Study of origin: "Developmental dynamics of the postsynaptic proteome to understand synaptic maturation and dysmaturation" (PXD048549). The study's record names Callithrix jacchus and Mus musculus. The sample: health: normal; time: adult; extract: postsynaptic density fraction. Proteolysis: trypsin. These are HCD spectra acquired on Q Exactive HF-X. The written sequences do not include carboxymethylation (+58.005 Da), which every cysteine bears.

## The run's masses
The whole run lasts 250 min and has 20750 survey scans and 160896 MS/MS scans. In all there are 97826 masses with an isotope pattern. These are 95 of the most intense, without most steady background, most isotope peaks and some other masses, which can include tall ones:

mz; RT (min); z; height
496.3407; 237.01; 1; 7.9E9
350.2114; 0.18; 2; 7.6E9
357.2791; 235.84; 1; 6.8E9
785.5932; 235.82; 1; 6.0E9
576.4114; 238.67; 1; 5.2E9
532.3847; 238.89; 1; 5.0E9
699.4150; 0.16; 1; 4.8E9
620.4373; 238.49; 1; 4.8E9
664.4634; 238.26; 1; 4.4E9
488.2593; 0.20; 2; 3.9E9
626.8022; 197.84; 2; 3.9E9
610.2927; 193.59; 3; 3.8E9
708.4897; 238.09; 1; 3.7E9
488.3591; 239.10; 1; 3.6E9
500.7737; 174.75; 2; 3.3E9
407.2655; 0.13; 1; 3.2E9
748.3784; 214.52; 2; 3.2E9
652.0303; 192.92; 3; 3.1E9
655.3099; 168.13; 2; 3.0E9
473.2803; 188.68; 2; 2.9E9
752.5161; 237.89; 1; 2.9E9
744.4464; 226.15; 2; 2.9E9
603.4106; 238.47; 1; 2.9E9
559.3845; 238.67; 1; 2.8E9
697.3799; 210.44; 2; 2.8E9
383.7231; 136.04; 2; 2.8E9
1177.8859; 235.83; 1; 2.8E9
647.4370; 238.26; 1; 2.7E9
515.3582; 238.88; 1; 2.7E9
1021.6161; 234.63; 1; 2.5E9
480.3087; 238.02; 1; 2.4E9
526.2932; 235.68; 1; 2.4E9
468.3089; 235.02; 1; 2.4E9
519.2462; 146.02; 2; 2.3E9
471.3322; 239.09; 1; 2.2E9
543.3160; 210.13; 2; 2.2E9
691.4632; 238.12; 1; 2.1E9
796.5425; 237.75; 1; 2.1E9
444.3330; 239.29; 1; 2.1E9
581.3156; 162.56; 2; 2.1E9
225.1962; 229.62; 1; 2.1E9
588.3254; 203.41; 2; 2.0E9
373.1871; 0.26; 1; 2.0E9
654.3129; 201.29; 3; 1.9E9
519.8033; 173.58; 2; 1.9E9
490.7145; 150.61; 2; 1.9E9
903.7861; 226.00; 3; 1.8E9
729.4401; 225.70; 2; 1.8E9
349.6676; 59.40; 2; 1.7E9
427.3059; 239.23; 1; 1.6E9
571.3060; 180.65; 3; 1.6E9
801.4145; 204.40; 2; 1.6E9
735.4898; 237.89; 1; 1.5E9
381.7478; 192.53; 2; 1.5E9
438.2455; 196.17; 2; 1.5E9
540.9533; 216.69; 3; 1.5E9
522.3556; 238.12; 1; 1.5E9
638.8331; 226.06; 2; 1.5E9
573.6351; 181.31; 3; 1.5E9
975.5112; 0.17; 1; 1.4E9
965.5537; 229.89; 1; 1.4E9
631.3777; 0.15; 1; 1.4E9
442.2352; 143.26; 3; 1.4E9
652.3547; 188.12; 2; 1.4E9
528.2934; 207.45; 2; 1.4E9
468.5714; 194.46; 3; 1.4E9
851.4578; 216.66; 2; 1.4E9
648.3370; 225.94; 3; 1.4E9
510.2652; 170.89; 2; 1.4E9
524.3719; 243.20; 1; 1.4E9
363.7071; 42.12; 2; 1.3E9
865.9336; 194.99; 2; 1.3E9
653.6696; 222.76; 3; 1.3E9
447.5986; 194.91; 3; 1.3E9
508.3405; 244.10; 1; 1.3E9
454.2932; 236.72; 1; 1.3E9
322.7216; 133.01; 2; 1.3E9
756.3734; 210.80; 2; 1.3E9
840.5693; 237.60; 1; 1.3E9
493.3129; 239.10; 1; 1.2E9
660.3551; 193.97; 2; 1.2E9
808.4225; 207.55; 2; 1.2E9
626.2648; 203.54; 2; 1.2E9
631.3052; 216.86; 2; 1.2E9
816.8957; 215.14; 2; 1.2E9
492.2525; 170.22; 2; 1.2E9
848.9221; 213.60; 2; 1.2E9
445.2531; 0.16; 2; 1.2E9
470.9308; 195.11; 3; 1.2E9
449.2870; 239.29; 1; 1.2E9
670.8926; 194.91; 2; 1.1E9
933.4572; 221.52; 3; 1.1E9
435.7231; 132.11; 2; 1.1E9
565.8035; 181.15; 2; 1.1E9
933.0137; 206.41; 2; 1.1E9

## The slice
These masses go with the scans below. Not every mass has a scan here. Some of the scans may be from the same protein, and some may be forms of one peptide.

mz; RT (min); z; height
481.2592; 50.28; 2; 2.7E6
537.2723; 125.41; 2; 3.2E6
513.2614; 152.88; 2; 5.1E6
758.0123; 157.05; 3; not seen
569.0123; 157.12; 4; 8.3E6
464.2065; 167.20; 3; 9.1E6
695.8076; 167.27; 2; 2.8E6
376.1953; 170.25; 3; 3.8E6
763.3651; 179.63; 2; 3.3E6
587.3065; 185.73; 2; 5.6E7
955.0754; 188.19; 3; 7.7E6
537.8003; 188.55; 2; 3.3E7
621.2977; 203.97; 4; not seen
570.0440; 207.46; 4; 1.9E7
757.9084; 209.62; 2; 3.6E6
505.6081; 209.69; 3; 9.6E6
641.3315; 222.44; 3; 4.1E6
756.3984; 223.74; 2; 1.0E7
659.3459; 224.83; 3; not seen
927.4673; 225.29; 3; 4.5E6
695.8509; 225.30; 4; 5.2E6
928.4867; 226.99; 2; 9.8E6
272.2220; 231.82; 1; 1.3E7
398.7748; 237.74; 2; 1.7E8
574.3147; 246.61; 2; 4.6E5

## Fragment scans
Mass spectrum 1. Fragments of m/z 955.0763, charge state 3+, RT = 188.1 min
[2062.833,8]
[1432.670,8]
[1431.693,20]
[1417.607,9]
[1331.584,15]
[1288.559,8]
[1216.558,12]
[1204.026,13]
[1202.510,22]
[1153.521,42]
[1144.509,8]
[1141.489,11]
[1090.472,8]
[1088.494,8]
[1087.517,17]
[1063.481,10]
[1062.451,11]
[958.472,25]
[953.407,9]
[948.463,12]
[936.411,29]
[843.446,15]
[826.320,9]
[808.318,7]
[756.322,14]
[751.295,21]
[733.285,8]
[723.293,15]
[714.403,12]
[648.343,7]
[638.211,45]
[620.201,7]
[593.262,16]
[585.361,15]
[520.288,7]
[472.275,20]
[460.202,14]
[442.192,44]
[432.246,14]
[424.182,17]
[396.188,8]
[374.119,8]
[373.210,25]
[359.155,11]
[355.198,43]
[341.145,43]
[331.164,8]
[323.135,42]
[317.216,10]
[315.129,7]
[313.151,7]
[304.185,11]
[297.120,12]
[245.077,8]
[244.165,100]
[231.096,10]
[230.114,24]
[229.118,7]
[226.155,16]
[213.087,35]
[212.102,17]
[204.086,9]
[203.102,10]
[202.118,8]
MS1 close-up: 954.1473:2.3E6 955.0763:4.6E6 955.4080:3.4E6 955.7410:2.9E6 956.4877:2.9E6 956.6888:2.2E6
Call: ETQTPLATHQS(ph)EEDEEDEEIVEPK - 0.70 / ETQTPLAT(ph)HQSEEDEEDEEIVEPK - 0.25
From: Cytoplasmic dynein 1 intermediate chain 1 (DYNC1I1, F6SCA4)
Peak assignments (top candidate):
[2062.833,8] = ?
[1432.670,8] = ?
[1431.693,20] = ?
[1417.607,9] = ?
[1331.584,15] = y11
[1288.559,8] = ?
[1216.558,12] = y10
[1204.026,13] = ?
[1202.510,22] = y20++
[1153.521,42] = y20-H3PO4++
[1144.509,8] = ?
[1141.489,11] = ?
[1090.472,8] = ?
[1088.494,8] = ?
[1087.517,17] = y9
[1063.481,10] = ?
[1062.451,11] = ?
[958.472,25] = y8
[953.407,9] = ?
[948.463,12] = ?
[936.411,29] = ?
[843.446,15] = y7
[826.320,9] = ?
[808.318,7] = ?
[756.322,14] = ?
[751.295,21] = ?
[733.285,8] = ?
[723.293,15] = ?
[714.403,12] = y6
[648.343,7] = int(PLATHQ)
[638.211,45] = ?
[620.201,7] = ?
[593.262,16] = ?
[585.361,15] = y5
[520.288,7] = int(PLATH)
[472.275,20] = y4
[460.202,14] = b4
[442.192,44] = b4-H2O
[432.246,14] = ?
[424.182,17] = ?
[396.188,8] = ?
[374.119,8] = int(EED)
[373.210,25] = y3
[359.155,11] = b3
[355.198,43] = y3-H2O
[341.145,43] = b3-H2O
[331.164,8] = a3
[323.135,42] = ?
[317.216,10] = ?
[315.129,7] = ?
[313.151,7] = ?
[304.185,11] = ?
[297.120,12] = ?
[245.077,8] = int(ED)
[244.165,100] = y2
[231.096,10] = b2
[230.114,24] = int(TQ)
[229.118,7] = int(VE)
[226.155,16] = y2-H2O
[213.087,35] = b2-H2O
[212.102,17] = int(TQ-H2O)
[204.086,9] = ?
[203.102,10] = a2
[202.118,8] = int(TQ-CO)

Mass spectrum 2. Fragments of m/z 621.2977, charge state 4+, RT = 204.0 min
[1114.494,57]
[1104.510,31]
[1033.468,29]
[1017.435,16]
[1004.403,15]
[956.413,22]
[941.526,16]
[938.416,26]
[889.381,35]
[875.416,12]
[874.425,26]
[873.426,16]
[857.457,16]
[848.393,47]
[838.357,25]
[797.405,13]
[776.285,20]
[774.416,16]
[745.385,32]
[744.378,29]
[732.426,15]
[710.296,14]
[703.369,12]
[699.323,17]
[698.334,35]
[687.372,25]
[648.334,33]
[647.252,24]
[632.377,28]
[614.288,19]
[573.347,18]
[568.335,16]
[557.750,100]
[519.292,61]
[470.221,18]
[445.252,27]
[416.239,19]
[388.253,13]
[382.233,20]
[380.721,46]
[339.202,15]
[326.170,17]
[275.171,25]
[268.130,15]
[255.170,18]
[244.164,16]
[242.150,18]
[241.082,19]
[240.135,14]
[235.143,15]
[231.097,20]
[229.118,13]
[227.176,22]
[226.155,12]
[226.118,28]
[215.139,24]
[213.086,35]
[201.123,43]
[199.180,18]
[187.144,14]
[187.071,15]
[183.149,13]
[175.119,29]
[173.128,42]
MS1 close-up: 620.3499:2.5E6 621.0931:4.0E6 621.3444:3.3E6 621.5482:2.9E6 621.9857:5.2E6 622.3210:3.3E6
Call: EEPKEDIDVSILPQLEHCSSR - 0.90
From: Gamma-aminobutyric acid type B receptor subunit 1 (GABBR1, A0A2R8MPD9)
Peak assignments:
[1114.494,57] = y9
[1104.510,31] = ?
[1033.468,29] = ?
[1017.435,16] = y8
[1004.403,15] = ?
[956.413,22] = b8
[941.526,16] = ?
[938.416,26] = b8-H2O
[889.381,35] = y7
[875.416,12] = ?
[874.425,26] = ?
[873.426,16] = ?
[857.457,16] = ?
[848.393,47] = ?
[838.357,25] = ?
[797.405,13] = b14++
[776.285,20] = y6
[774.416,16] = ?
[745.385,32] = ?
[744.378,29] = ?
[732.426,15] = ?
[710.296,14] = b6-H2O
[703.369,12] = ?
[699.323,17] = ?
[698.334,35] = int(PKEDID)
[687.372,25] = ?
[648.334,33] = ?
[647.252,24] = y5
[632.377,28] = ?
[614.288,19] = y10++
[573.347,18] = ?
[568.335,16] = ?
[557.750,100] = y9++
[519.292,61] = ?
[470.221,18] = int(PKED)
[445.252,27] = ?
[416.239,19] = ?
[388.253,13] = ?
[382.233,20] = ?
[380.721,46] = ?
[339.202,15] = int(LPQ)
[326.170,17] = ?
[275.171,25] = ?
[268.130,15] = ?
[255.170,18] = ?
[244.164,16] = ?
[242.150,18] = ?
[241.082,19] = b2-H2O
[240.135,14] = ?
[235.143,15] = ?
[231.097,20] = a2
[229.118,13] = ?
[227.176,22] = ?
[226.155,12] = ?
[226.118,28] = ?
[215.139,24] = ?
[213.086,35] = ?
[201.123,43] = ?
[199.180,18] = ?
[187.144,14] = ?
[187.071,15] = ?
[183.149,13] = ?
[175.119,29] = y1
[173.128,42] = ?

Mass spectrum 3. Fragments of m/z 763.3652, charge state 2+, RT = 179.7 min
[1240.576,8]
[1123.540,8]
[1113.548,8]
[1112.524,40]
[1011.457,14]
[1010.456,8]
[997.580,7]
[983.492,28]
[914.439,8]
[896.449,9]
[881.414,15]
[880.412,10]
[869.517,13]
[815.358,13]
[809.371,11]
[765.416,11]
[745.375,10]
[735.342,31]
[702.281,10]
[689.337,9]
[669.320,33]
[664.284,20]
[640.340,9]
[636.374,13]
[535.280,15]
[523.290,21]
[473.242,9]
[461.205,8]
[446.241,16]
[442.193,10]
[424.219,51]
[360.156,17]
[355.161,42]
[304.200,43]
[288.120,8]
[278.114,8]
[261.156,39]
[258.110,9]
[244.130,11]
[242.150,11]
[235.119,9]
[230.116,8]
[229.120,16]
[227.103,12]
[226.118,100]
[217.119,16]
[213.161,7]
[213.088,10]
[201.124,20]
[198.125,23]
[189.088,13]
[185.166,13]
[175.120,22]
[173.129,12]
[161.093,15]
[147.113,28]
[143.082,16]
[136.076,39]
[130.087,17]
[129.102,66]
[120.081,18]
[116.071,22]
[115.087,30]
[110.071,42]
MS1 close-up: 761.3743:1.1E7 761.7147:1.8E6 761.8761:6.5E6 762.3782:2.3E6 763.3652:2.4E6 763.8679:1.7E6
Call: STPQESMELVYNK - 0.99
From: Cytoplasmic dynein 1 intermediate chain 1 (DYNC1I1, F6SCA4)
Peak assignments:
[1240.576,8] = y10
[1123.540,8] = ?
[1113.548,8] = ?
[1112.524,40] = y9
[1011.457,14] = ?
[1010.456,8] = ?
[997.580,7] = ?
[983.492,28] = y8
[914.439,8] = ?
[896.449,9] = y7
[881.414,15] = ?
[880.412,10] = ?
[869.517,13] = ?
[815.358,13] = ?
[809.371,11] = ?
[765.416,11] = y6
[745.375,10] = ?
[735.342,31] = ?
[702.281,10] = int(PQESME)
[689.337,9] = ?
[669.320,33] = y11++
[664.284,20] = ?
[640.340,9] = ?
[636.374,13] = y5
[535.280,15] = ?
[523.290,21] = y4
[473.242,9] = int(MELV)
[461.205,8] = int(SMEL)
[446.241,16] = ?
[442.193,10] = int(PQES)
[424.219,51] = y3
[360.156,17] = ?
[355.161,42] = int(PQE)
[304.200,43] = ?
[288.120,8] = ?
[278.114,8] = ?
[261.156,39] = y2
[258.110,9] = ?
[244.130,11] = y2-NH3
[242.150,11] = ?
[235.119,9] = ?
[230.116,8] = ?
[229.120,16] = ?
[227.103,12] = ?
[226.118,100] = ?
[217.119,16] = ?
[213.161,7] = ?
[213.088,10] = ?
[201.124,20] = ?
[198.125,23] = ?
[189.088,13] = b2
[185.166,13] = ?
[175.120,22] = ?
[173.129,12] = ?
[161.093,15] = a2
[147.113,28] = y1
[143.082,16] = ?
[136.076,39] = imm. Y
[130.087,17] = y1-NH3
[129.102,66] = y1-H2O
[120.081,18] = ?
[116.071,22] = ?
[115.087,30] = ?
[110.071,42] = ?

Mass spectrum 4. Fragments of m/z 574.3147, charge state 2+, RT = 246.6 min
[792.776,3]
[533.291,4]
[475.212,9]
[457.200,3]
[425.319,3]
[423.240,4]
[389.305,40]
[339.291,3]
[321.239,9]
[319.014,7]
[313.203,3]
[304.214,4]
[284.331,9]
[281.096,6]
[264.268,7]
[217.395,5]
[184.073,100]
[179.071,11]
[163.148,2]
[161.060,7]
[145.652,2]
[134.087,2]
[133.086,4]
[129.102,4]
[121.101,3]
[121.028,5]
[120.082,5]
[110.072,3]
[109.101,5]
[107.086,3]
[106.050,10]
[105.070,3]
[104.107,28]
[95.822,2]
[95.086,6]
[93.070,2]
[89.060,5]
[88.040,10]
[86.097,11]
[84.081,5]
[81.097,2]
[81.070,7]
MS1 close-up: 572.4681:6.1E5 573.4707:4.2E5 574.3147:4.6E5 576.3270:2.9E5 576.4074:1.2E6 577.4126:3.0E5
Call: no peptide assigned

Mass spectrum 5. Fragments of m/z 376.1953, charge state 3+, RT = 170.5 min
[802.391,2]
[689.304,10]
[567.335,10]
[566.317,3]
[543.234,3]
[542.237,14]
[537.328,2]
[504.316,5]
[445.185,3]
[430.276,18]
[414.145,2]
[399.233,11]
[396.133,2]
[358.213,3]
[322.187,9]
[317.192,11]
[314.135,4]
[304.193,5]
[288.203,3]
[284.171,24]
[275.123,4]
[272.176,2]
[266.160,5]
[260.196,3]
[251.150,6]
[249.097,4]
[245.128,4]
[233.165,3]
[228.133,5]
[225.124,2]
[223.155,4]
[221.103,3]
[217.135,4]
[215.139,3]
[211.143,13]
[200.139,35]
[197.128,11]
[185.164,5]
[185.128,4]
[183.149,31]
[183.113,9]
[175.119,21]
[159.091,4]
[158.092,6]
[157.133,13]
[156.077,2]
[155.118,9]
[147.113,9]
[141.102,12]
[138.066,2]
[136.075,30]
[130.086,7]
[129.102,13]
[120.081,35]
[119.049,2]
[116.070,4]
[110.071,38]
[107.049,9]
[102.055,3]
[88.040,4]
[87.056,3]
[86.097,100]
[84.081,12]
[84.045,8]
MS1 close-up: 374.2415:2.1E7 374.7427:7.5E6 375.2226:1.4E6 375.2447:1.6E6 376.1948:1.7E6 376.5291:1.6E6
Call: NIPIFPCHK - 0.50 / NLPIFPCHK - 0.50
From: Regulator of G protein signaling 7 (RGS7, F7GRP3)
Peak assignments (top candidate):
[802.391,2] = y6
[689.304,10] = y5
[567.335,10] = ?
[566.317,3] = ?
[543.234,3] = ?
[542.237,14] = y4
[537.328,2] = ?
[504.316,5] = ?
[445.185,3] = y3
[430.276,18] = ?
[414.145,2] = ?
[399.233,11] = ?
[396.133,2] = int(PCH)
[358.213,3] = int(PIF)
[322.187,9] = ?
[317.192,11] = ?
[314.135,4] = ?
[304.193,5] = ?
[288.203,3] = ?
[284.171,24] = y2
[275.123,4] = ?
[272.176,2] = ?
[266.160,5] = y2-H2O
[260.196,3] = ?
[251.150,6] = ?
[249.097,4] = ?
[245.128,4] = int(FP)
[233.165,3] = ?
[228.133,5] = b2
[225.124,2] = ?
[223.155,4] = ?
[221.103,3] = ?
[217.135,4] = int(FP-CO)
[215.139,3] = ?
[211.143,13] = int(IP)
[200.139,35] = a2
[197.128,11] = ?
[185.164,5] = ?
[185.128,4] = ?
[183.149,31] = int(IP-CO)
[183.113,9] = ?
[175.119,21] = ?
[159.091,4] = ?
[158.092,6] = ?
[157.133,13] = ?
[156.077,2] = ?
[155.118,9] = ?
[147.113,9] = y1
[141.102,12] = ?
[138.066,2] = ?
[136.075,30] = ?
[130.086,7] = y1-NH3
[129.102,13] = y1-H2O
[120.081,35] = imm. F
[119.049,2] = ?
[116.070,4] = ?
[110.071,38] = imm. H
[107.049,9] = ?
[102.055,3] = ?
[88.040,4] = ?
[87.056,3] = a1
[86.097,100] = imm. L/I
[84.081,12] = imm. K-NH3
[84.045,8] = ?

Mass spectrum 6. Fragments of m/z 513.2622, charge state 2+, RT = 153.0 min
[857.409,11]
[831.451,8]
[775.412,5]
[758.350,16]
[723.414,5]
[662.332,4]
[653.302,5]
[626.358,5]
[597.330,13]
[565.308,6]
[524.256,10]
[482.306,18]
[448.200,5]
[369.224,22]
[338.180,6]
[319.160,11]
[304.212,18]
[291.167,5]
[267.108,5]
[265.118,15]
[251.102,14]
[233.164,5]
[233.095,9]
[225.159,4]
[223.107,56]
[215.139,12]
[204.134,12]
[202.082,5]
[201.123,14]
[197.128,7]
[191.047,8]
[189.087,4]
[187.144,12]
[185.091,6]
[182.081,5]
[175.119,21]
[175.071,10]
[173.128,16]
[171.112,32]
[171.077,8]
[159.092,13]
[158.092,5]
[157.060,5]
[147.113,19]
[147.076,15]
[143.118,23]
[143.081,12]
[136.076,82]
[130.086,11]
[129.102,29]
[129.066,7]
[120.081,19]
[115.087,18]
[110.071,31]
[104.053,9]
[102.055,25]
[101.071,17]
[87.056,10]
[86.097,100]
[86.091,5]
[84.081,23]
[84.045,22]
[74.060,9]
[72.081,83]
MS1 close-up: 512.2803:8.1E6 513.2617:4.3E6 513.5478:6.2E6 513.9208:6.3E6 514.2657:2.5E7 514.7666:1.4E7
Call: SYLTLEN(deam)GK - 0.90
From: Gamma-aminobutyric acid type B receptor subunit 1 (GABBR1, A0A2R8MPD9)
Peak assignments:
[857.409,11] = ?
[831.451,8] = ?
[775.412,5] = y7
[758.350,16] = ?
[723.414,5] = ?
[662.332,4] = y6
[653.302,5] = ?
[626.358,5] = ?
[597.330,13] = ?
[565.308,6] = ?
[524.256,10] = ?
[482.306,18] = ?
[448.200,5] = y4
[369.224,22] = ?
[338.180,6] = ?
[319.160,11] = y3
[304.212,18] = ?
[291.167,5] = ?
[267.108,5] = ?
[265.118,15] = ?
[251.102,14] = b2
[233.164,5] = ?
[233.095,9] = b2-H2O
[225.159,4] = ?
[223.107,56] = a2
[215.139,12] = ?
[204.134,12] = y2
[202.082,5] = ?
[201.123,14] = ?
[197.128,7] = ?
[191.047,8] = ?
[189.087,4] = ?
[187.144,12] = ?
[185.091,6] = ?
[182.081,5] = ?
[175.119,21] = ?
[175.071,10] = ?
[173.128,16] = ?
[171.112,32] = ?
[171.077,8] = ?
[159.092,13] = ?
[158.092,5] = ?
[157.060,5] = ?
[147.113,19] = y1
[147.076,15] = ?
[143.118,23] = ?
[143.081,12] = ?
[136.076,82] = imm. Y
[130.086,11] = y1-NH3
[129.102,29] = y1-H2O
[129.066,7] = ?
[120.081,19] = ?
[115.087,18] = ?
[110.071,31] = ?
[104.053,9] = ?
[102.055,25] = imm. E
[101.071,17] = ?
[87.056,10] = ?
[86.097,100] = imm. L/I
[86.091,5] = ?
[84.081,23] = imm. K-NH3
[84.045,22] = imm. E-H2O
[74.060,9] = imm. T
[72.081,83] = ?

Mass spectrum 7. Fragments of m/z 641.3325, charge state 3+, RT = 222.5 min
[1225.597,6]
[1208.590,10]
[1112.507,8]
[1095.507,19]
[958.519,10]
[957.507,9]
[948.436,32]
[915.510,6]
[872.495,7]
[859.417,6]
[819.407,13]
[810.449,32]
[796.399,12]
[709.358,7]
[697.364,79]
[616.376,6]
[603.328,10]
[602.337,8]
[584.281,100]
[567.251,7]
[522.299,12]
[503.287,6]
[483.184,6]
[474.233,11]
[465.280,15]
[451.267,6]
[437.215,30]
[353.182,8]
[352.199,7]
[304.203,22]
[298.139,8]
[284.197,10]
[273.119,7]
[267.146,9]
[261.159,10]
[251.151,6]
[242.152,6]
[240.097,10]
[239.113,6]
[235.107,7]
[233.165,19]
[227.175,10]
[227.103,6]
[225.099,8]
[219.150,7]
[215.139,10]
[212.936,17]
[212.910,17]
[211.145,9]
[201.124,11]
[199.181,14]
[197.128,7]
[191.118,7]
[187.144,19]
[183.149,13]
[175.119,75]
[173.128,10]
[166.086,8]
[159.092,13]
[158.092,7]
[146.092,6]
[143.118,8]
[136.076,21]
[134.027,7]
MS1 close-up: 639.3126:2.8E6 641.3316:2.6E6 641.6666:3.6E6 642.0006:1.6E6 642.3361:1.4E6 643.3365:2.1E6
Call: QQILHSEEFLIFFDR - 0.90
From: Cytoplasmic dynein 1 intermediate chain 1 (DYNC1I1, F6SCA4)
Peak assignments:
[1225.597,6] = ?
[1208.590,10] = b10-NH3
[1112.507,8] = ?
[1095.507,19] = b9-NH3
[958.519,10] = y7 isotope
[957.507,9] = y7
[948.436,32] = b8-NH3
[915.510,6] = ?
[872.495,7] = ?
[859.417,6] = ?
[819.407,13] = ?
[810.449,32] = y6
[796.399,12] = ?
[709.358,7] = ?
[697.364,79] = y5
[616.376,6] = ?
[603.328,10] = b5-NH3
[602.337,8] = b5-H2O
[584.281,100] = y4
[567.251,7] = y4-NH3
[522.299,12] = ?
[503.287,6] = int(EFLI)
[483.184,6] = int(HSEE)
[474.233,11] = b8-H2O++
[465.280,15] = b4-H2O
[451.267,6] = int(ILHS)
[437.215,30] = y3
[353.182,8] = b3-NH3
[352.199,7] = b3-H2O
[304.203,22] = ?
[298.139,8] = ?
[284.197,10] = ?
[273.119,7] = y2-NH3
[267.146,9] = ?
[261.159,10] = int(FL)
[251.151,6] = int(LH)
[242.152,6] = ?
[240.097,10] = b2-NH3
[239.113,6] = b2-H2O
[235.107,7] = ?
[233.165,19] = int(FL-CO)
[227.175,10] = int(IL)
[227.103,6] = ?
[225.099,8] = int(HS)
[219.150,7] = ?
[215.139,10] = ?
[212.936,17] = ?
[212.910,17] = ?
[211.145,9] = ?
[201.124,11] = ?
[199.181,14] = int(IL-CO)
[197.128,7] = ?
[191.118,7] = ?
[187.144,19] = ?
[183.149,13] = ?
[175.119,75] = y1
[173.128,10] = ?
[166.086,8] = ?
[159.092,13] = ?
[158.092,7] = y1-NH3
[146.092,6] = ?
[143.118,8] = ?
[136.076,21] = ?
[134.027,7] = ?

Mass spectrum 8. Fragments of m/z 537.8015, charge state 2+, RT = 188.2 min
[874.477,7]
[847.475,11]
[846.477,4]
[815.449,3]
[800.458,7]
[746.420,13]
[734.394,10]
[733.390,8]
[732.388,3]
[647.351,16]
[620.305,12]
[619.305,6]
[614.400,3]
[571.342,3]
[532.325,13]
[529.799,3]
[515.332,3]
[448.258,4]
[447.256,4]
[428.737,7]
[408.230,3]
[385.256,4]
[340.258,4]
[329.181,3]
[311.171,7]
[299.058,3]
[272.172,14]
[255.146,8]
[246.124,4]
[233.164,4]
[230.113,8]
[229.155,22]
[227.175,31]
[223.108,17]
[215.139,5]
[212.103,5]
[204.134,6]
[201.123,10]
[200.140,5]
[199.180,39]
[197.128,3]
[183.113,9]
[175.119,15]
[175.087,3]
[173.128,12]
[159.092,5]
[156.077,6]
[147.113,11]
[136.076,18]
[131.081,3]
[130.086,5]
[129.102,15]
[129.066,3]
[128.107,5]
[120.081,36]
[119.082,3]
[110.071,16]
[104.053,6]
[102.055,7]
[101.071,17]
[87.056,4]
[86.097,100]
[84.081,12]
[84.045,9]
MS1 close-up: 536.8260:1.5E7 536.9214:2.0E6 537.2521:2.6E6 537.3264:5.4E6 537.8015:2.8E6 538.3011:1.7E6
Call: VTQVDFLPR - 0.99
From: Cytoplasmic dynein 1 intermediate chain 1 (DYNC1I1, F6SCA4)
Peak assignments:
[874.477,7] = y7
[847.475,11] = ?
[846.477,4] = ?
[815.449,3] = ?
[800.458,7] = ?
[746.420,13] = y6
[734.394,10] = ?
[733.390,8] = ?
[732.388,3] = ?
[647.351,16] = y5
[620.305,12] = ?
[619.305,6] = ?
[614.400,3] = ?
[571.342,3] = ?
[532.325,13] = y4
[529.799,3] = ?
[515.332,3] = ?
[448.258,4] = ?
[447.256,4] = ?
[428.737,7] = y7-H2O++
[408.230,3] = ?
[385.256,4] = y3
[340.258,4] = ?
[329.181,3] = b3
[311.171,7] = b3-H2O
[299.058,3] = ?
[272.172,14] = y2
[255.146,8] = y2-NH3
[246.124,4] = ?
[233.164,4] = ?
[230.113,8] = int(TQ)
[229.155,22] = ?
[227.175,31] = ?
[223.108,17] = ?
[215.139,5] = ?
[212.103,5] = int(TQ-H2O)
[204.134,6] = ?
[201.123,10] = b2
[200.140,5] = ?
[199.180,39] = ?
[197.128,3] = ?
[183.113,9] = b2-H2O
[175.119,15] = y1
[175.087,3] = ?
[173.128,12] = a2
[159.092,5] = ?
[156.077,6] = ?
[147.113,11] = ?
[136.076,18] = ?
[131.081,3] = ?
[130.086,5] = ?
[129.102,15] = ?
[129.066,3] = ?
[128.107,5] = ?
[120.081,36] = imm. F
[119.082,3] = ?
[110.071,16] = ?
[104.053,6] = ?
[102.055,7] = ?
[101.071,17] = imm. Q
[87.056,4] = ?
[86.097,100] = imm. L/I
[84.081,12] = ?
[84.045,9] = imm. Q-NH3

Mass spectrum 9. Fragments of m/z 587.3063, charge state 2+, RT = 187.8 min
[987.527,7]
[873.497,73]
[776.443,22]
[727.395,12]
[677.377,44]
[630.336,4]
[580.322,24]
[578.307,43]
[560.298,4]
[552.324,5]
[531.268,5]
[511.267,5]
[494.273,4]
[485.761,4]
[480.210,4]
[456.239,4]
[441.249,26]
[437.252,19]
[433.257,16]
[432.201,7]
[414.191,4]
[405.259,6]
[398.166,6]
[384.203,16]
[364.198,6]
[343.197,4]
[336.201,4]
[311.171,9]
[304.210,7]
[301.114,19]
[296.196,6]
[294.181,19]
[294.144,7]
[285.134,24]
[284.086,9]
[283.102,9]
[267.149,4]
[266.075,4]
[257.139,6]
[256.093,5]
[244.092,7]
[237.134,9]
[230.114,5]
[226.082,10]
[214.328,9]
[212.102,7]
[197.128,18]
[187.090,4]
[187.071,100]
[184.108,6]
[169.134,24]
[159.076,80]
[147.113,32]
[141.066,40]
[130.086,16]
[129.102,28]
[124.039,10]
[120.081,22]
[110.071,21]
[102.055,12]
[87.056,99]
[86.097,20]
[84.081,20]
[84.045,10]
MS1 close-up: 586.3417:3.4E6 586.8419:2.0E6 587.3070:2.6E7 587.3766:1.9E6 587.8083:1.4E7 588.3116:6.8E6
Call: EGGGPPKKM(ox)EK - 0.25
From: Myosin XVIIIb (Myo18b, E9PV66, Mus musculus), if the peptide is right
Peak assignments:
[987.527,7] = y9
[873.497,73] = ?
[776.443,22] = ?
[727.395,12] = ?
[677.377,44] = ?
[630.336,4] = ?
[580.322,24] = ?
[578.307,43] = ?
[560.298,4] = ?
[552.324,5] = ?
[531.268,5] = ?
[511.267,5] = ?
[494.273,4] = y9++
[485.761,4] = ?
[480.210,4] = ?
[456.239,4] = ?
[441.249,26] = ?
[437.252,19] = y7++
[433.257,16] = ?
[432.201,7] = ?
[414.191,4] = ?
[405.259,6] = ?
[398.166,6] = b5
[384.203,16] = ?
[364.198,6] = ?
[343.197,4] = ?
[336.201,4] = ?
[311.171,9] = ?
[304.210,7] = ?
[301.114,19] = b4
[296.196,6] = ?
[294.181,19] = ?
[294.144,7] = ?
[285.134,24] = ?
[284.086,9] = ?
[283.102,9] = b4-H2O
[267.149,4] = ?
[266.075,4] = ?
[257.139,6] = ?
[256.093,5] = ?
[244.092,7] = b3
[237.134,9] = ?
[230.114,5] = ?
[226.082,10] = b3-H2O
[214.328,9] = ?
[212.102,7] = int(GGP)
[197.128,18] = ?
[187.090,4] = ?
[187.071,100] = b2
[184.108,6] = ?
[169.134,24] = ?
[159.076,80] = a2
[147.113,32] = y1
[141.066,40] = ?
[130.086,16] = y1-NH3
[129.102,28] = y1-H2O
[124.039,10] = ?
[120.081,22] = ?
[110.071,21] = ?
[102.055,12] = a1
[87.056,99] = ?
[86.097,20] = ?
[84.081,20] = imm. K-NH3
[84.045,10] = imm. E-H2O

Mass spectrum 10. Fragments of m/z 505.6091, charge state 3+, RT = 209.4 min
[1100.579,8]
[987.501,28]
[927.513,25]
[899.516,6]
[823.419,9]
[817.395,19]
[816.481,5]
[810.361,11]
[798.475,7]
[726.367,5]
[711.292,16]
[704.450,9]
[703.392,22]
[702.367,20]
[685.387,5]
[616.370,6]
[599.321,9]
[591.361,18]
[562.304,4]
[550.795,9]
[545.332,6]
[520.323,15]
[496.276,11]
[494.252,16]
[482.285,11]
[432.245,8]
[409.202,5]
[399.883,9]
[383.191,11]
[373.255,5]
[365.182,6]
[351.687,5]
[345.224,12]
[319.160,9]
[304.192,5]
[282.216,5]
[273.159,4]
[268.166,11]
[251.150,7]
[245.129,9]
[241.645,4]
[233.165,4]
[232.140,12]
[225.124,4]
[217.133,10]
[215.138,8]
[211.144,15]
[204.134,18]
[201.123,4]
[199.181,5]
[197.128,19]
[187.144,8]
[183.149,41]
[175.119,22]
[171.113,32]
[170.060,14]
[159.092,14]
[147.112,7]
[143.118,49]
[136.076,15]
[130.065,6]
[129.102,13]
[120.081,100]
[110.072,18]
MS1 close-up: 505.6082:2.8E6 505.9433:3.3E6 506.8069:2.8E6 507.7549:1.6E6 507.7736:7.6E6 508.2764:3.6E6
Call: AVFPLGLDGYHIGR - 0.99
From: Gamma-aminobutyric acid type B receptor subunit 1 (GABBR1, A0A2R8MPD9)
Peak assignments:
[1100.579,8] = y10
[987.501,28] = y9
[927.513,25] = ?
[899.516,6] = ?
[823.419,9] = ?
[817.395,19] = y7
[816.481,5] = ?
[810.361,11] = ?
[798.475,7] = ?
[726.367,5] = ?
[711.292,16] = ?
[704.450,9] = ?
[703.392,22] = ?
[702.367,20] = y6
[685.387,5] = ?
[616.370,6] = ?
[599.321,9] = y11++
[591.361,18] = ?
[562.304,4] = ?
[550.795,9] = y10++
[545.332,6] = ?
[520.323,15] = ?
[496.276,11] = int(PLGLD)
[494.252,16] = y9++
[482.285,11] = y4
[432.245,8] = ?
[409.202,5] = y7++
[399.883,9] = y11+++
[383.191,11] = ?
[373.255,5] = ?
[365.182,6] = ?
[351.687,5] = y6++
[345.224,12] = y3
[319.160,9] = ?
[304.192,5] = ?
[282.216,5] = ?
[273.159,4] = ?
[268.166,11] = int(PLG)
[251.150,7] = int(HI)
[245.129,9] = int(FP)
[241.645,4] = y4++
[233.165,4] = ?
[232.140,12] = y2
[225.124,4] = ?
[217.133,10] = int(FP-CO)
[215.138,8] = ?
[211.144,15] = int(PL)
[204.134,18] = ?
[201.123,4] = ?
[199.181,5] = ?
[197.128,19] = ?
[187.144,8] = ?
[183.149,41] = int(PL-CO)
[175.119,22] = y1
[171.113,32] = b2
[170.060,14] = ?
[159.092,14] = ?
[147.112,7] = ?
[143.118,49] = a2
[136.076,15] = imm. Y
[130.065,6] = ?
[129.102,13] = ?
[120.081,100] = imm. F
[110.072,18] = imm. H

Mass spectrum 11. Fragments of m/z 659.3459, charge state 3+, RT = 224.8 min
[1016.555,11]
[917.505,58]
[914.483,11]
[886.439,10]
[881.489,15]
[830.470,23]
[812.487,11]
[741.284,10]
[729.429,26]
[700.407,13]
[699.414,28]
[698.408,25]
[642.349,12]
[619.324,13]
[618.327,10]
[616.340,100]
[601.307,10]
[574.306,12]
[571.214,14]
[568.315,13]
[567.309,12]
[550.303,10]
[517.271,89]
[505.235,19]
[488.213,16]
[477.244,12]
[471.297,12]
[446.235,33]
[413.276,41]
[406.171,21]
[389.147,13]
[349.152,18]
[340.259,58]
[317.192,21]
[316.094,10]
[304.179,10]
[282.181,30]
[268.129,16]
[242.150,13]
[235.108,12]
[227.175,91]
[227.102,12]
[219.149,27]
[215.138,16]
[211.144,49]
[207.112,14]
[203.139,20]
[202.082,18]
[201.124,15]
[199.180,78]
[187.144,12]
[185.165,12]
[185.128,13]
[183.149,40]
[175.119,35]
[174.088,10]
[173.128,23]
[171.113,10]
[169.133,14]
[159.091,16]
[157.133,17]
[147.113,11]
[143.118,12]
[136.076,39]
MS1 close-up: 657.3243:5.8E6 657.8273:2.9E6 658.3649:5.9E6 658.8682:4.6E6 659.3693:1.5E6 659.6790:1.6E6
Call: IILMPGCSSVSTLVAEAAR - 0.99
From: Gamma-aminobutyric acid type B receptor subunit 1 (GABBR1, A0A2R8MPD9)
Peak assignments:
[1016.555,11] = ?
[917.505,58] = y9
[914.483,11] = ?
[886.439,10] = ?
[881.489,15] = ?
[830.470,23] = y8
[812.487,11] = ?
[741.284,10] = ?
[729.429,26] = y7
[700.407,13] = ?
[699.414,28] = ?
[698.408,25] = ?
[642.349,12] = ?
[619.324,13] = ?
[618.327,10] = ?
[616.340,100] = y6
[601.307,10] = ?
[574.306,12] = ?
[571.214,14] = ?
[568.315,13] = ?
[567.309,12] = ?
[550.303,10] = ?
[517.271,89] = y5
[505.235,19] = ?
[488.213,16] = ?
[477.244,12] = ?
[471.297,12] = b4
[446.235,33] = y4
[413.276,41] = ?
[406.171,21] = ?
[389.147,13] = ?
[349.152,18] = ?
[340.259,58] = b3
[317.192,21] = y3
[316.094,10] = int(PGC)
[304.179,10] = ?
[282.181,30] = ?
[268.129,16] = ?
[242.150,13] = ?
[235.108,12] = ?
[227.175,91] = b2
[227.102,12] = ?
[219.149,27] = ?
[215.138,16] = int(TL)
[211.144,49] = ?
[207.112,14] = ?
[203.139,20] = ?
[202.082,18] = ?
[201.124,15] = ?
[199.180,78] = a2
[187.144,12] = int(TL-CO)
[185.165,12] = ?
[185.128,13] = ?
[183.149,40] = ?
[175.119,35] = y1
[174.088,10] = ?
[173.128,23] = ?
[171.113,10] = int(VA)
[169.133,14] = ?
[159.091,16] = ?
[157.133,17] = ?
[147.113,11] = ?
[143.118,12] = int(VA-CO)
[136.076,39] = ?

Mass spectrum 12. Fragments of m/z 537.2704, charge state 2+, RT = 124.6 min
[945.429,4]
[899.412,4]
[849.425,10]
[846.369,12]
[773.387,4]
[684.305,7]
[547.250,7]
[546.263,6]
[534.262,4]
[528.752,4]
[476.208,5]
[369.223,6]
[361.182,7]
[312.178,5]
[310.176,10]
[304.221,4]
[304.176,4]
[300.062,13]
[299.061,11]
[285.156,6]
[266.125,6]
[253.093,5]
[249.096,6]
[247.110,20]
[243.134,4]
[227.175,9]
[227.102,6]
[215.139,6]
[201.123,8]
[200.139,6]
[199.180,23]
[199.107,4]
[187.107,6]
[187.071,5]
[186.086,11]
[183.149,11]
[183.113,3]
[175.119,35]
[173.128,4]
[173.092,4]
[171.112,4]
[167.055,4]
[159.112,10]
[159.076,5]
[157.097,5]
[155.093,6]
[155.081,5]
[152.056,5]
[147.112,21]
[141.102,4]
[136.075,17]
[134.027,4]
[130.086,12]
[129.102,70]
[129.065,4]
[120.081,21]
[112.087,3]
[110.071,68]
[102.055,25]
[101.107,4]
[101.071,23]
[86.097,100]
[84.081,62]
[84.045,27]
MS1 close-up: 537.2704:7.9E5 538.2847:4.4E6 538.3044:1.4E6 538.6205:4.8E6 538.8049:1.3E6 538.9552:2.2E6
Call: KVFCEVYK - 0.90
From: Gamma-aminobutyric acid type B receptor subunit 1 (GABBR1, A0A2R8MPD9)
Peak assignments:
[945.429,4] = y7
[899.412,4] = ?
[849.425,10] = ?
[846.369,12] = y6
[773.387,4] = ?
[684.305,7] = ?
[547.250,7] = ?
[546.263,6] = ?
[534.262,4] = ?
[528.752,4] = precursor-NH3++
[476.208,5] = ?
[369.223,6] = ?
[361.182,7] = ?
[312.178,5] = ?
[310.176,10] = y2
[304.221,4] = ?
[304.176,4] = ?
[300.062,13] = ?
[299.061,11] = ?
[285.156,6] = ?
[266.125,6] = ?
[253.093,5] = ?
[249.096,6] = ?
[247.110,20] = ?
[243.134,4] = ?
[227.175,9] = ?
[227.102,6] = ?
[215.139,6] = ?
[201.123,8] = ?
[200.139,6] = ?
[199.180,23] = ?
[199.107,4] = ?
[187.107,6] = ?
[187.071,5] = ?
[186.086,11] = ?
[183.149,11] = ?
[183.113,3] = ?
[175.119,35] = ?
[173.128,4] = ?
[173.092,4] = ?
[171.112,4] = ?
[167.055,4] = ?
[159.112,10] = ?
[159.076,5] = ?
[157.097,5] = ?
[155.093,6] = ?
[155.081,5] = ?
[152.056,5] = ?
[147.112,21] = y1
[141.102,4] = ?
[136.075,17] = imm. Y
[134.027,4] = ?
[130.086,12] = y1-NH3
[129.102,70] = y1-H2O
[129.065,4] = ?
[120.081,21] = imm. F
[112.087,3] = ?
[110.071,68] = ?
[102.055,25] = imm. E
[101.107,4] = a1
[101.071,23] = ?
[86.097,100] = ?
[84.081,62] = imm. K-NH3
[84.045,27] = imm. E-H2O

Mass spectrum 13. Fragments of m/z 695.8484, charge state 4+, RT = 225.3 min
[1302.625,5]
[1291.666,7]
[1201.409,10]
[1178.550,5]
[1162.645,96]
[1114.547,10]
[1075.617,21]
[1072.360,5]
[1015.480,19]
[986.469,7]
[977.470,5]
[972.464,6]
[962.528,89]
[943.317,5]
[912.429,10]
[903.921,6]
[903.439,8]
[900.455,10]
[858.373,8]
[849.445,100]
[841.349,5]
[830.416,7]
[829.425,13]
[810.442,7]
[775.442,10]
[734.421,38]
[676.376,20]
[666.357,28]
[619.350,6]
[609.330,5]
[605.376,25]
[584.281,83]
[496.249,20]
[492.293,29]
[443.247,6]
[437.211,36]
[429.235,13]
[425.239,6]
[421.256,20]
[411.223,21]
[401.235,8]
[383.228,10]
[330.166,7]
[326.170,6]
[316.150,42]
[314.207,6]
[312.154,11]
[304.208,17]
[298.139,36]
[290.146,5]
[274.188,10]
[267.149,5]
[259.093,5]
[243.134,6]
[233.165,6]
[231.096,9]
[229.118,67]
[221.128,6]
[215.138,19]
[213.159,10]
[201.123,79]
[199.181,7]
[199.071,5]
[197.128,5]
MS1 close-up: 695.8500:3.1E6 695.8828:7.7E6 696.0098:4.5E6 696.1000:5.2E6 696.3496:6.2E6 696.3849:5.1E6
Relative to scan 7, this peptide measures about 858.39 Da heavier. The peaks in common include that scan's y3, y4 and y6.
Call: ELTEEEKQQILHSEEFLIFFDR - 0.90
From: Cytoplasmic dynein 1 intermediate chain 1 (DYNC1I1, F6SCA4)
Peak assignments:
[1302.625,5] = y10
[1291.666,7] = ?
[1201.409,10] = ?
[1178.550,5] = ?
[1162.645,96] = ?
[1114.547,10] = ?
[1075.617,21] = ?
[1072.360,5] = ?
[1015.480,19] = ?
[986.469,7] = ?
[977.470,5] = b16-NH3++
[972.464,6] = ?
[962.528,89] = ?
[943.317,5] = ?
[912.429,10] = b15++
[903.921,6] = b15-NH3++
[903.439,8] = b15-H2O++
[900.455,10] = ?
[858.373,8] = ?
[849.445,100] = ?
[841.349,5] = ?
[830.416,7] = ?
[829.425,13] = ?
[810.442,7] = y6
[775.442,10] = ?
[734.421,38] = ?
[676.376,20] = ?
[666.357,28] = ?
[619.350,6] = ?
[609.330,5] = ?
[605.376,25] = ?
[584.281,83] = y4
[496.249,20] = ?
[492.293,29] = ?
[443.247,6] = ?
[437.211,36] = y3
[429.235,13] = ?
[425.239,6] = ?
[421.256,20] = ?
[411.223,21] = ?
[401.235,8] = ?
[383.228,10] = ?
[330.166,7] = ?
[326.170,6] = b3-H2O
[316.150,42] = ?
[314.207,6] = ?
[312.154,11] = ?
[304.208,17] = ?
[298.139,36] = ?
[290.146,5] = y2
[274.188,10] = ?
[267.149,5] = ?
[259.093,5] = ?
[243.134,6] = b2
[233.165,6] = ?
[231.096,9] = ?
[229.118,67] = ?
[221.128,6] = ?
[215.138,19] = a2
[213.159,10] = ?
[201.123,79] = ?
[199.181,7] = ?
[199.071,5] = ?
[197.128,5] = ?

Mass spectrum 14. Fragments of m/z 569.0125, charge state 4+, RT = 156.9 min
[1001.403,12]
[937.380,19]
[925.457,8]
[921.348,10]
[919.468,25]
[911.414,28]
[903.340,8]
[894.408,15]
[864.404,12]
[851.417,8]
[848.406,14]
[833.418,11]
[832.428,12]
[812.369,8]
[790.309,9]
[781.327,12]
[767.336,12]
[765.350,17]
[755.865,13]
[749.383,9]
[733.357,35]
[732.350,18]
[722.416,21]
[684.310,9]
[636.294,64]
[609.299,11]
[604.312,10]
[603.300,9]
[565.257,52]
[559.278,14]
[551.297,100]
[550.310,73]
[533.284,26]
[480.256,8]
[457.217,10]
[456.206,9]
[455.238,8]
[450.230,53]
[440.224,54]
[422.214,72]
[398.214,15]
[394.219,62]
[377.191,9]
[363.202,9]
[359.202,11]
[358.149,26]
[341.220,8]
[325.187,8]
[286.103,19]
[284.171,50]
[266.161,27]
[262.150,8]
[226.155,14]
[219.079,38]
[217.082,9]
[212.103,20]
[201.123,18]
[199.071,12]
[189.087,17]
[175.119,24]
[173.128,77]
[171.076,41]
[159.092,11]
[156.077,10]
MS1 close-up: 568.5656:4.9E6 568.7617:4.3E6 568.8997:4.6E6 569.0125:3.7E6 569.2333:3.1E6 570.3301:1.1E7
Call: SICSQGQWSTPKPHCQVNR with an M+1 precursor - 0.60
From: Gamma-aminobutyric acid type B receptor subunit 1 (GABBR1, A0A2R8MPD9), if the peptide is right
Peak assignments:
[1001.403,12] = ?
[937.380,19] = ?
[925.457,8] = ?
[921.348,10] = ?
[919.468,25] = ?
[911.414,28] = y7
[903.340,8] = ?
[894.408,15] = ?
[864.404,12] = ?
[851.417,8] = ?
[848.406,14] = y14++
[833.418,11] = ?
[832.428,12] = ?
[812.369,8] = ?
[790.309,9] = ?
[781.327,12] = ?
[767.336,12] = ?
[765.350,17] = ?
[755.865,13] = y12++
[749.383,9] = ?
[733.357,35] = ?
[732.350,18] = ?
[722.416,21] = ?
[684.310,9] = ?
[636.294,64] = ?
[609.299,11] = ?
[604.312,10] = ?
[603.300,9] = ?
[565.257,52] = ?
[559.278,14] = ?
[551.297,100] = ?
[550.310,73] = ?
[533.284,26] = ?
[480.256,8] = ?
[457.217,10] = ?
[456.206,9] = y7++
[455.238,8] = ?
[450.230,53] = ?
[440.224,54] = ?
[422.214,72] = ?
[398.214,15] = ?
[394.219,62] = ?
[377.191,9] = ?
[363.202,9] = ?
[359.202,11] = ?
[358.149,26] = ?
[341.220,8] = ?
[325.187,8] = ?
[286.103,19] = ?
[284.171,50] = ?
[266.161,27] = ?
[262.150,8] = ?
[226.155,14] = ?
[219.079,38] = ?
[217.082,9] = ?
[212.103,20] = ?
[201.123,18] = b2
[199.071,12] = ?
[189.087,17] = ?
[175.119,24] = y1
[173.128,77] = a2
[171.076,41] = ?
[159.092,11] = imm. W
[156.077,10] = ?

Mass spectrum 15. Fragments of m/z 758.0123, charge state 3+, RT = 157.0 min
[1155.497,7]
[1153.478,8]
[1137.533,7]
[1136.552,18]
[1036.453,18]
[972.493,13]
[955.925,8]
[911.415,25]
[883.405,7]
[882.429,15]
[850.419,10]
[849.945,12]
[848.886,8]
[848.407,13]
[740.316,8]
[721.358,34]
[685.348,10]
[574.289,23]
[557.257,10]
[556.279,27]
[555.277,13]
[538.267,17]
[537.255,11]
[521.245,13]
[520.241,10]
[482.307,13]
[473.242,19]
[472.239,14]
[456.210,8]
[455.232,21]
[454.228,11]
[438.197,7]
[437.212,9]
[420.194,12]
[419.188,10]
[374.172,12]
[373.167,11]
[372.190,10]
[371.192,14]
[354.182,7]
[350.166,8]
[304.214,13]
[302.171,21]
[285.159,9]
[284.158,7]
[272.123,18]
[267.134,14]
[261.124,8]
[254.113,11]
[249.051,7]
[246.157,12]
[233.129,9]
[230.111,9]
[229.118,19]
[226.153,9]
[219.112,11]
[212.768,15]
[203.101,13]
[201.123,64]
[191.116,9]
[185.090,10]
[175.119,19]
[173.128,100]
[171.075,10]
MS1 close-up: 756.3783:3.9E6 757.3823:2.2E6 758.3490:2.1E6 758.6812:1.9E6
Call: SICSQGQWSTPKPHCQVNR - 0.90
From: Gamma-aminobutyric acid type B receptor subunit 1 (GABBR1, A0A2R8MPD9)
Peak assignments:
[1155.497,7] = ?
[1153.478,8] = ?
[1137.533,7] = ?
[1136.552,18] = y9
[1036.453,18] = y17++
[972.493,13] = ?
[955.925,8] = ?
[911.415,25] = y7
[883.405,7] = ?
[882.429,15] = ?
[850.419,10] = ?
[849.945,12] = ?
[848.886,8] = ?
[848.407,13] = y14++
[740.316,8] = ?
[721.358,34] = ?
[685.348,10] = ?
[574.289,23] = ?
[557.257,10] = ?
[556.279,27] = ?
[555.277,13] = ?
[538.267,17] = ?
[537.255,11] = ?
[521.245,13] = ?
[520.241,10] = ?
[482.307,13] = ?
[473.242,19] = ?
[472.239,14] = ?
[456.210,8] = y7++
[455.232,21] = ?
[454.228,11] = ?
[438.197,7] = ?
[437.212,9] = ?
[420.194,12] = ?
[419.188,10] = ?
[374.172,12] = ?
[373.167,11] = ?
[372.190,10] = ?
[371.192,14] = ?
[354.182,7] = ?
[350.166,8] = ?
[304.214,13] = ?
[302.171,21] = ?
[285.159,9] = ?
[284.158,7] = ?
[272.123,18] = ?
[267.134,14] = ?
[261.124,8] = ?
[254.113,11] = ?
[249.051,7] = ?
[246.157,12] = ?
[233.129,9] = ?
[230.111,9] = ?
[229.118,19] = ?
[226.153,9] = ?
[219.112,11] = ?
[212.768,15] = ?
[203.101,13] = ?
[201.123,64] = b2
[191.116,9] = ?
[185.090,10] = ?
[175.119,19] = y1
[173.128,100] = a2
[171.075,10] = ?

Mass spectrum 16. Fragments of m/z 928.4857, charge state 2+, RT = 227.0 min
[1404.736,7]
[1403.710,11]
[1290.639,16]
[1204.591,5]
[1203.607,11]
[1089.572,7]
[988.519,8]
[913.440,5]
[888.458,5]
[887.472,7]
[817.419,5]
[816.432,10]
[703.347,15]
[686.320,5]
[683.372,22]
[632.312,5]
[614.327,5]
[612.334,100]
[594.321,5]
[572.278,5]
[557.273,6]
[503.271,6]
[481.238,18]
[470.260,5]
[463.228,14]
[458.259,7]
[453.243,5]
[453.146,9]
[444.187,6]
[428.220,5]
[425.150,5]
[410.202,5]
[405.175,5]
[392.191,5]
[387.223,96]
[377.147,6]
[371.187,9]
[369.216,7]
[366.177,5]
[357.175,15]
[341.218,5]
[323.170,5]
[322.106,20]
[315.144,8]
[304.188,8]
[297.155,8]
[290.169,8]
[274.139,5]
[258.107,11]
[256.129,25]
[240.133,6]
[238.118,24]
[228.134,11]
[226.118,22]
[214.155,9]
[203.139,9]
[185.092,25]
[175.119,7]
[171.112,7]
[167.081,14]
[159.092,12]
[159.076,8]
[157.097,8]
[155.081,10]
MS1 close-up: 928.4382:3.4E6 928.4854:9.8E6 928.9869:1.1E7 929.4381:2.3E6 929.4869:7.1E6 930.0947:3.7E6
Call: VQEIWQEFLAPGAPSAI - 0.99
From: Regulator of G protein signaling 7 (RGS7, F7GRP3)
Peak assignments:
[1404.736,7] = ?
[1403.710,11] = ?
[1290.639,16] = ?
[1204.591,5] = ?
[1203.607,11] = ?
[1089.572,7] = ?
[988.519,8] = ?
[913.440,5] = b7
[888.458,5] = ?
[887.472,7] = ?
[817.419,5] = ?
[816.432,10] = ?
[703.347,15] = ?
[686.320,5] = ?
[683.372,22] = y8
[632.312,5] = ?
[614.327,5] = ?
[612.334,100] = y7
[594.321,5] = y7-H2O
[572.278,5] = ?
[557.273,6] = int(QEIW)
[503.271,6] = ?
[481.238,18] = int(PGAPSA)
[470.260,5] = b4
[463.228,14] = ?
[458.259,7] = y5
[453.243,5] = ?
[453.146,9] = ?
[444.187,6] = int(WQE)
[428.220,5] = ?
[425.150,5] = ?
[410.202,5] = int(PGAPS)
[405.175,5] = int(QEF)
[392.191,5] = ?
[387.223,96] = y4
[377.147,6] = ?
[371.187,9] = ?
[369.216,7] = y4-H2O
[366.177,5] = ?
[357.175,15] = b3
[341.218,5] = ?
[323.170,5] = int(PGAP)
[322.106,20] = ?
[315.144,8] = ?
[304.188,8] = ?
[297.155,8] = int(APGA)
[290.169,8] = y3
[274.139,5] = ?
[258.107,11] = ?
[256.129,25] = int(APS)
[240.133,6] = ?
[238.118,24] = int(APS-H2O)
[228.134,11] = b2
[226.118,22] = int(APG)
[214.155,9] = ?
[203.139,9] = y2
[185.092,25] = ?
[175.119,7] = ?
[171.112,7] = ?
[167.081,14] = ?
[159.092,12] = imm. W
[159.076,8] = ?
[157.097,8] = ?
[155.081,10] = ?

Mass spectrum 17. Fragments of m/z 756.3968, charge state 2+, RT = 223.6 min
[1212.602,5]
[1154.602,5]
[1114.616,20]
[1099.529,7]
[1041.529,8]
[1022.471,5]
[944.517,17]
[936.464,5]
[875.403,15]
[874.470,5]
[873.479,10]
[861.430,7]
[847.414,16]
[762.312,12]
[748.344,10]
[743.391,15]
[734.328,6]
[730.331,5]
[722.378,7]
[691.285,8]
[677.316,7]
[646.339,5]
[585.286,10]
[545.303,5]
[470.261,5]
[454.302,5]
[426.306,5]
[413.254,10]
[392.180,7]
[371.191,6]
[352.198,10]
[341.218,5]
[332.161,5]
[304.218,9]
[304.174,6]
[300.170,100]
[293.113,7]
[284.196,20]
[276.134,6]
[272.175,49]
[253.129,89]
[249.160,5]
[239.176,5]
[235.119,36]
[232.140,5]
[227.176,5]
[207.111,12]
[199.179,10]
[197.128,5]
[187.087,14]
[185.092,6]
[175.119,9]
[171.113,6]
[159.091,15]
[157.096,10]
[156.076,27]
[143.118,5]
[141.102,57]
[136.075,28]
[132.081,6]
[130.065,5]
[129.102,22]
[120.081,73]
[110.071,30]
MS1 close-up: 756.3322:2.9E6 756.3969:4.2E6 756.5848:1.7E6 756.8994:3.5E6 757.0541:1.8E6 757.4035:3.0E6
Call: IWIYDVGELAVPH - 0.99
From: Cytoplasmic dynein 1 intermediate chain 1 (DYNC1I1, F6SCA4)
Peak assignments:
[1212.602,5] = ?
[1154.602,5] = ?
[1114.616,20] = ?
[1099.529,7] = y10
[1041.529,8] = ?
[1022.471,5] = ?
[944.517,17] = ?
[936.464,5] = y9
[875.403,15] = ?
[874.470,5] = ?
[873.479,10] = ?
[861.430,7] = ?
[847.414,16] = ?
[762.312,12] = ?
[748.344,10] = ?
[743.391,15] = ?
[734.328,6] = ?
[730.331,5] = ?
[722.378,7] = y7
[691.285,8] = ?
[677.316,7] = ?
[646.339,5] = ?
[585.286,10] = ?
[545.303,5] = ?
[470.261,5] = ?
[454.302,5] = ?
[426.306,5] = ?
[413.254,10] = b3
[392.180,7] = int(IYD)
[371.191,6] = int(GELA)
[352.198,10] = y3
[341.218,5] = ?
[332.161,5] = ?
[304.218,9] = ?
[304.174,6] = ?
[300.170,100] = b2
[293.113,7] = ?
[284.196,20] = int(LAV)
[276.134,6] = ?
[272.175,49] = a2
[253.129,89] = y2
[249.160,5] = ?
[239.176,5] = ?
[235.119,36] = y2-H2O
[232.140,5] = ?
[227.176,5] = ?
[207.111,12] = ?
[199.179,10] = ?
[197.128,5] = int(VP)
[187.087,14] = ?
[185.092,6] = ?
[175.119,9] = ?
[171.113,6] = int(AV)
[159.091,15] = imm. W
[157.096,10] = int(VG)
[156.076,27] = y1
[143.118,5] = int(AV-CO)
[141.102,57] = ?
[136.075,28] = imm. Y
[132.081,6] = ?
[130.065,5] = ?
[129.102,22] = int(VG-CO)
[120.081,73] = ?
[110.071,30] = imm. H

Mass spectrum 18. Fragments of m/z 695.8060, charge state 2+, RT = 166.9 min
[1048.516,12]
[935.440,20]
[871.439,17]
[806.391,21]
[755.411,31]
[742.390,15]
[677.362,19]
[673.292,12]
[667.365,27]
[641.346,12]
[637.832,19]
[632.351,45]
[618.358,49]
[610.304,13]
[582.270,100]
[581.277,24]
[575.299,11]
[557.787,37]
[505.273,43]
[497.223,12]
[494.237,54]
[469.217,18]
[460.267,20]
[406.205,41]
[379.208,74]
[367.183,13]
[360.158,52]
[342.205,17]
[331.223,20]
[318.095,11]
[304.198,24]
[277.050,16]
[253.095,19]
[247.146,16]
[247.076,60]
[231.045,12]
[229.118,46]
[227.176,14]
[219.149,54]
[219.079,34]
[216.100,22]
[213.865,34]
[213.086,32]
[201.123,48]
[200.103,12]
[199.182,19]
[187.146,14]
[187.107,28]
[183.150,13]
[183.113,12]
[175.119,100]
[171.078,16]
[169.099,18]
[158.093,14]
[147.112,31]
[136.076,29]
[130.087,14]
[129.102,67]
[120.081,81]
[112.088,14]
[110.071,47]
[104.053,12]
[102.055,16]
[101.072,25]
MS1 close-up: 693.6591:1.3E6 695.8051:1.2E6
Call: CDPDFHLVGSSR - 0.99
From: Gamma-aminobutyric acid type B receptor subunit 1 (GABBR1, A0A2R8MPD9)
Peak assignments:
[1048.516,12] = ?
[935.440,20] = ?
[871.439,17] = ?
[806.391,21] = ?
[755.411,31] = y7
[742.390,15] = ?
[677.362,19] = ?
[673.292,12] = ?
[667.365,27] = ?
[641.346,12] = ?
[637.832,19] = ?
[632.351,45] = ?
[618.358,49] = y6
[610.304,13] = ?
[582.270,100] = ?
[581.277,24] = ?
[575.299,11] = ?
[557.787,37] = y10++
[505.273,43] = y5
[497.223,12] = ?
[494.237,54] = ?
[469.217,18] = ?
[460.267,20] = ?
[406.205,41] = y4
[379.208,74] = ?
[367.183,13] = ?
[360.158,52] = int(PDF)
[342.205,17] = ?
[331.223,20] = ?
[318.095,11] = ?
[304.198,24] = ?
[277.050,16] = b2
[253.095,19] = ?
[247.146,16] = ?
[247.076,60] = ?
[231.045,12] = ?
[229.118,46] = ?
[227.176,14] = ?
[219.149,54] = ?
[219.079,34] = ?
[216.100,22] = ?
[213.865,34] = ?
[213.086,32] = ?
[201.123,48] = ?
[200.103,12] = ?
[199.182,19] = ?
[187.146,14] = ?
[187.107,28] = ?
[183.150,13] = ?
[183.113,12] = ?
[175.119,100] = y1
[171.078,16] = ?
[169.099,18] = ?
[158.093,14] = y1-NH3
[147.112,31] = ?
[136.076,29] = ?
[130.087,14] = ?
[129.102,67] = ?
[120.081,81] = imm. F
[112.088,14] = imm. R-NH3
[110.071,47] = imm. H
[104.053,12] = ?
[102.055,16] = ?
[101.072,25] = ?

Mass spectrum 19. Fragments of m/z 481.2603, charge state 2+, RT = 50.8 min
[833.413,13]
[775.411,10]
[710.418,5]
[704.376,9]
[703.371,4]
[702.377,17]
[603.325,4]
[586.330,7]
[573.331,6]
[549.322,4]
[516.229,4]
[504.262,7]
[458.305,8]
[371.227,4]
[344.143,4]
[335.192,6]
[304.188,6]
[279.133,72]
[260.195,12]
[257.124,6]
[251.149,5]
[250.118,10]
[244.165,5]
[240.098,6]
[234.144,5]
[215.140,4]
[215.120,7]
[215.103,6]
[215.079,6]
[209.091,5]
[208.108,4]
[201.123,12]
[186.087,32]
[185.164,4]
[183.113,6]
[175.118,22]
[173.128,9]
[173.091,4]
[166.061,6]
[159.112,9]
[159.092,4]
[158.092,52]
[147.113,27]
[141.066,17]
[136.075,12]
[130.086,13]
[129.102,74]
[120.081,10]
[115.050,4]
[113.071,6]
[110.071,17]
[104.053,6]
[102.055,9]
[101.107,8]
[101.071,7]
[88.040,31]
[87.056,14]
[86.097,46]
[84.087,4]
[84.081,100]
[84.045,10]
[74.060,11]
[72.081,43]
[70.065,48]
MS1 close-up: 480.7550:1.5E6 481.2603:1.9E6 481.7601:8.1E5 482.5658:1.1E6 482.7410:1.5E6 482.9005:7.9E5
Call: KMEDVIAR - 0.99
From: a variant or close relative of Regulator of G protein signaling 7 (RGS7, F7GRP3)
Peak assignments:
[833.413,13] = y7
[775.411,10] = ?
[710.418,5] = ?
[704.376,9] = ?
[703.371,4] = ?
[702.377,17] = y6
[603.325,4] = ?
[586.330,7] = ?
[573.331,6] = y5
[549.322,4] = ?
[516.229,4] = ?
[504.262,7] = ?
[458.305,8] = y4
[371.227,4] = ?
[344.143,4] = int(EDV)
[335.192,6] = ?
[304.188,6] = ?
[279.133,72] = ?
[260.195,12] = ?
[257.124,6] = ?
[251.149,5] = ?
[250.118,10] = ?
[244.165,5] = ?
[240.098,6] = ?
[234.144,5] = ?
[215.140,4] = ?
[215.120,7] = ?
[215.103,6] = ?
[215.079,6] = ?
[209.091,5] = ?
[208.108,4] = ?
[201.123,12] = ?
[186.087,32] = ?
[185.164,4] = ?
[183.113,6] = ?
[175.118,22] = y1
[173.128,9] = ?
[173.091,4] = ?
[166.061,6] = ?
[159.112,9] = ?
[159.092,4] = ?
[158.092,52] = y1-NH3
[147.113,27] = ?
[141.066,17] = ?
[136.075,12] = ?
[130.086,13] = ?
[129.102,74] = ?
[120.081,10] = ?
[115.050,4] = ?
[113.071,6] = ?
[110.071,17] = ?
[104.053,6] = imm. M
[102.055,9] = imm. E
[101.107,8] = a1
[101.071,7] = ?
[88.040,31] = imm. D
[87.056,14] = ?
[86.097,46] = imm. L/I
[84.087,4] = ?
[84.081,100] = imm. K-NH3
[84.045,10] = imm. E-H2O
[74.060,11] = ?
[72.081,43] = imm. V
[70.065,48] = ?

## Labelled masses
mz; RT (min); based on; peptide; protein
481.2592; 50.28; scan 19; KMEDVIAR; a variant or close relative of RGS7
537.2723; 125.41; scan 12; KVFCEVYK; GABBR1
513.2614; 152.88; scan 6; SYLTLEN(deam)GK; GABBR1
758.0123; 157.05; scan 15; SICSQGQWSTPKPHCQVNR; GABBR1
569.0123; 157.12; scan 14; SICSQGQWSTPKPHCQVNR with an M+1 precursor (uncertain); GABBR1, if the peptide is right
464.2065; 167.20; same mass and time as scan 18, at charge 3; CDPDFHLVGSSR; GABBR1
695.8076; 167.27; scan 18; CDPDFHLVGSSR; GABBR1
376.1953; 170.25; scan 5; NIPIFPCHK (I or L uncertain); RGS7
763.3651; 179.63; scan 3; STPQESMELVYNK; DYNC1I1
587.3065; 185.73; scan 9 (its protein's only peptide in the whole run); EGGGPPKKM(ox)EK (only a guess); Myo18b, if the peptide is right (rests on one peptide)
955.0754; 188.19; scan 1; ETQTPLATHQS(ph)EEDEEDEEIVEPK (site uncertain); DYNC1I1
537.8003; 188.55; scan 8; VTQVDFLPR; DYNC1I1
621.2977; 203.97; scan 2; EEPKEDIDVSILPQLEHCSSR; GABBR1
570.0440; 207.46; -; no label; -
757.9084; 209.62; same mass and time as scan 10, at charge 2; AVFPLGLDGYHIGR; GABBR1
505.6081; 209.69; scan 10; AVFPLGLDGYHIGR; GABBR1
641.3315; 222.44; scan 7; QQILHSEEFLIFFDR; DYNC1I1
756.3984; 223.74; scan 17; IWIYDVGELAVPH; DYNC1I1
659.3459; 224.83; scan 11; IILMPGCSSVSTLVAEAAR; GABBR1
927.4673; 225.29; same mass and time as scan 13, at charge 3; ELTEEEKQQILHSEEFLIFFDR; DYNC1I1
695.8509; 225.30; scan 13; ELTEEEKQQILHSEEFLIFFDR; DYNC1I1
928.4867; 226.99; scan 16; VQEIWQEFLAPGAPSAI; RGS7
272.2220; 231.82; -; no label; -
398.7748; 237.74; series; likely a PEG-type polymer or detergent, in a series 44.026 Da apart in neutral mass; -
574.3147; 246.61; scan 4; no label; -

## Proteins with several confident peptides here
- Scans 1, 3, 7, 8, 13 and 17: 6 peptides of Cytoplasmic dynein 1 intermediate chain 1 (DYNC1I1, F6SCA4). These scans cover residues 153-161, 169-192, 215-236, 424-436 and 602-614 of its 645 residues.
- Scans 2, 6, 10, 11, 12, 15 and 18: 7 peptides of Gamma-aminobutyric acid type B receptor subunit 1 (GABBR1, A0A2R8MPD9). These scans cover residues 106-114, 134-164, 243-261, 376-383, 646-659 and 747-767 of its 967 residues. Scan 14 may belong here too.
- Scans 5, 16 and 19: 3 peptides of Regulator of G protein signaling 7 (RGS7, F7GRP3) or of its close relatives.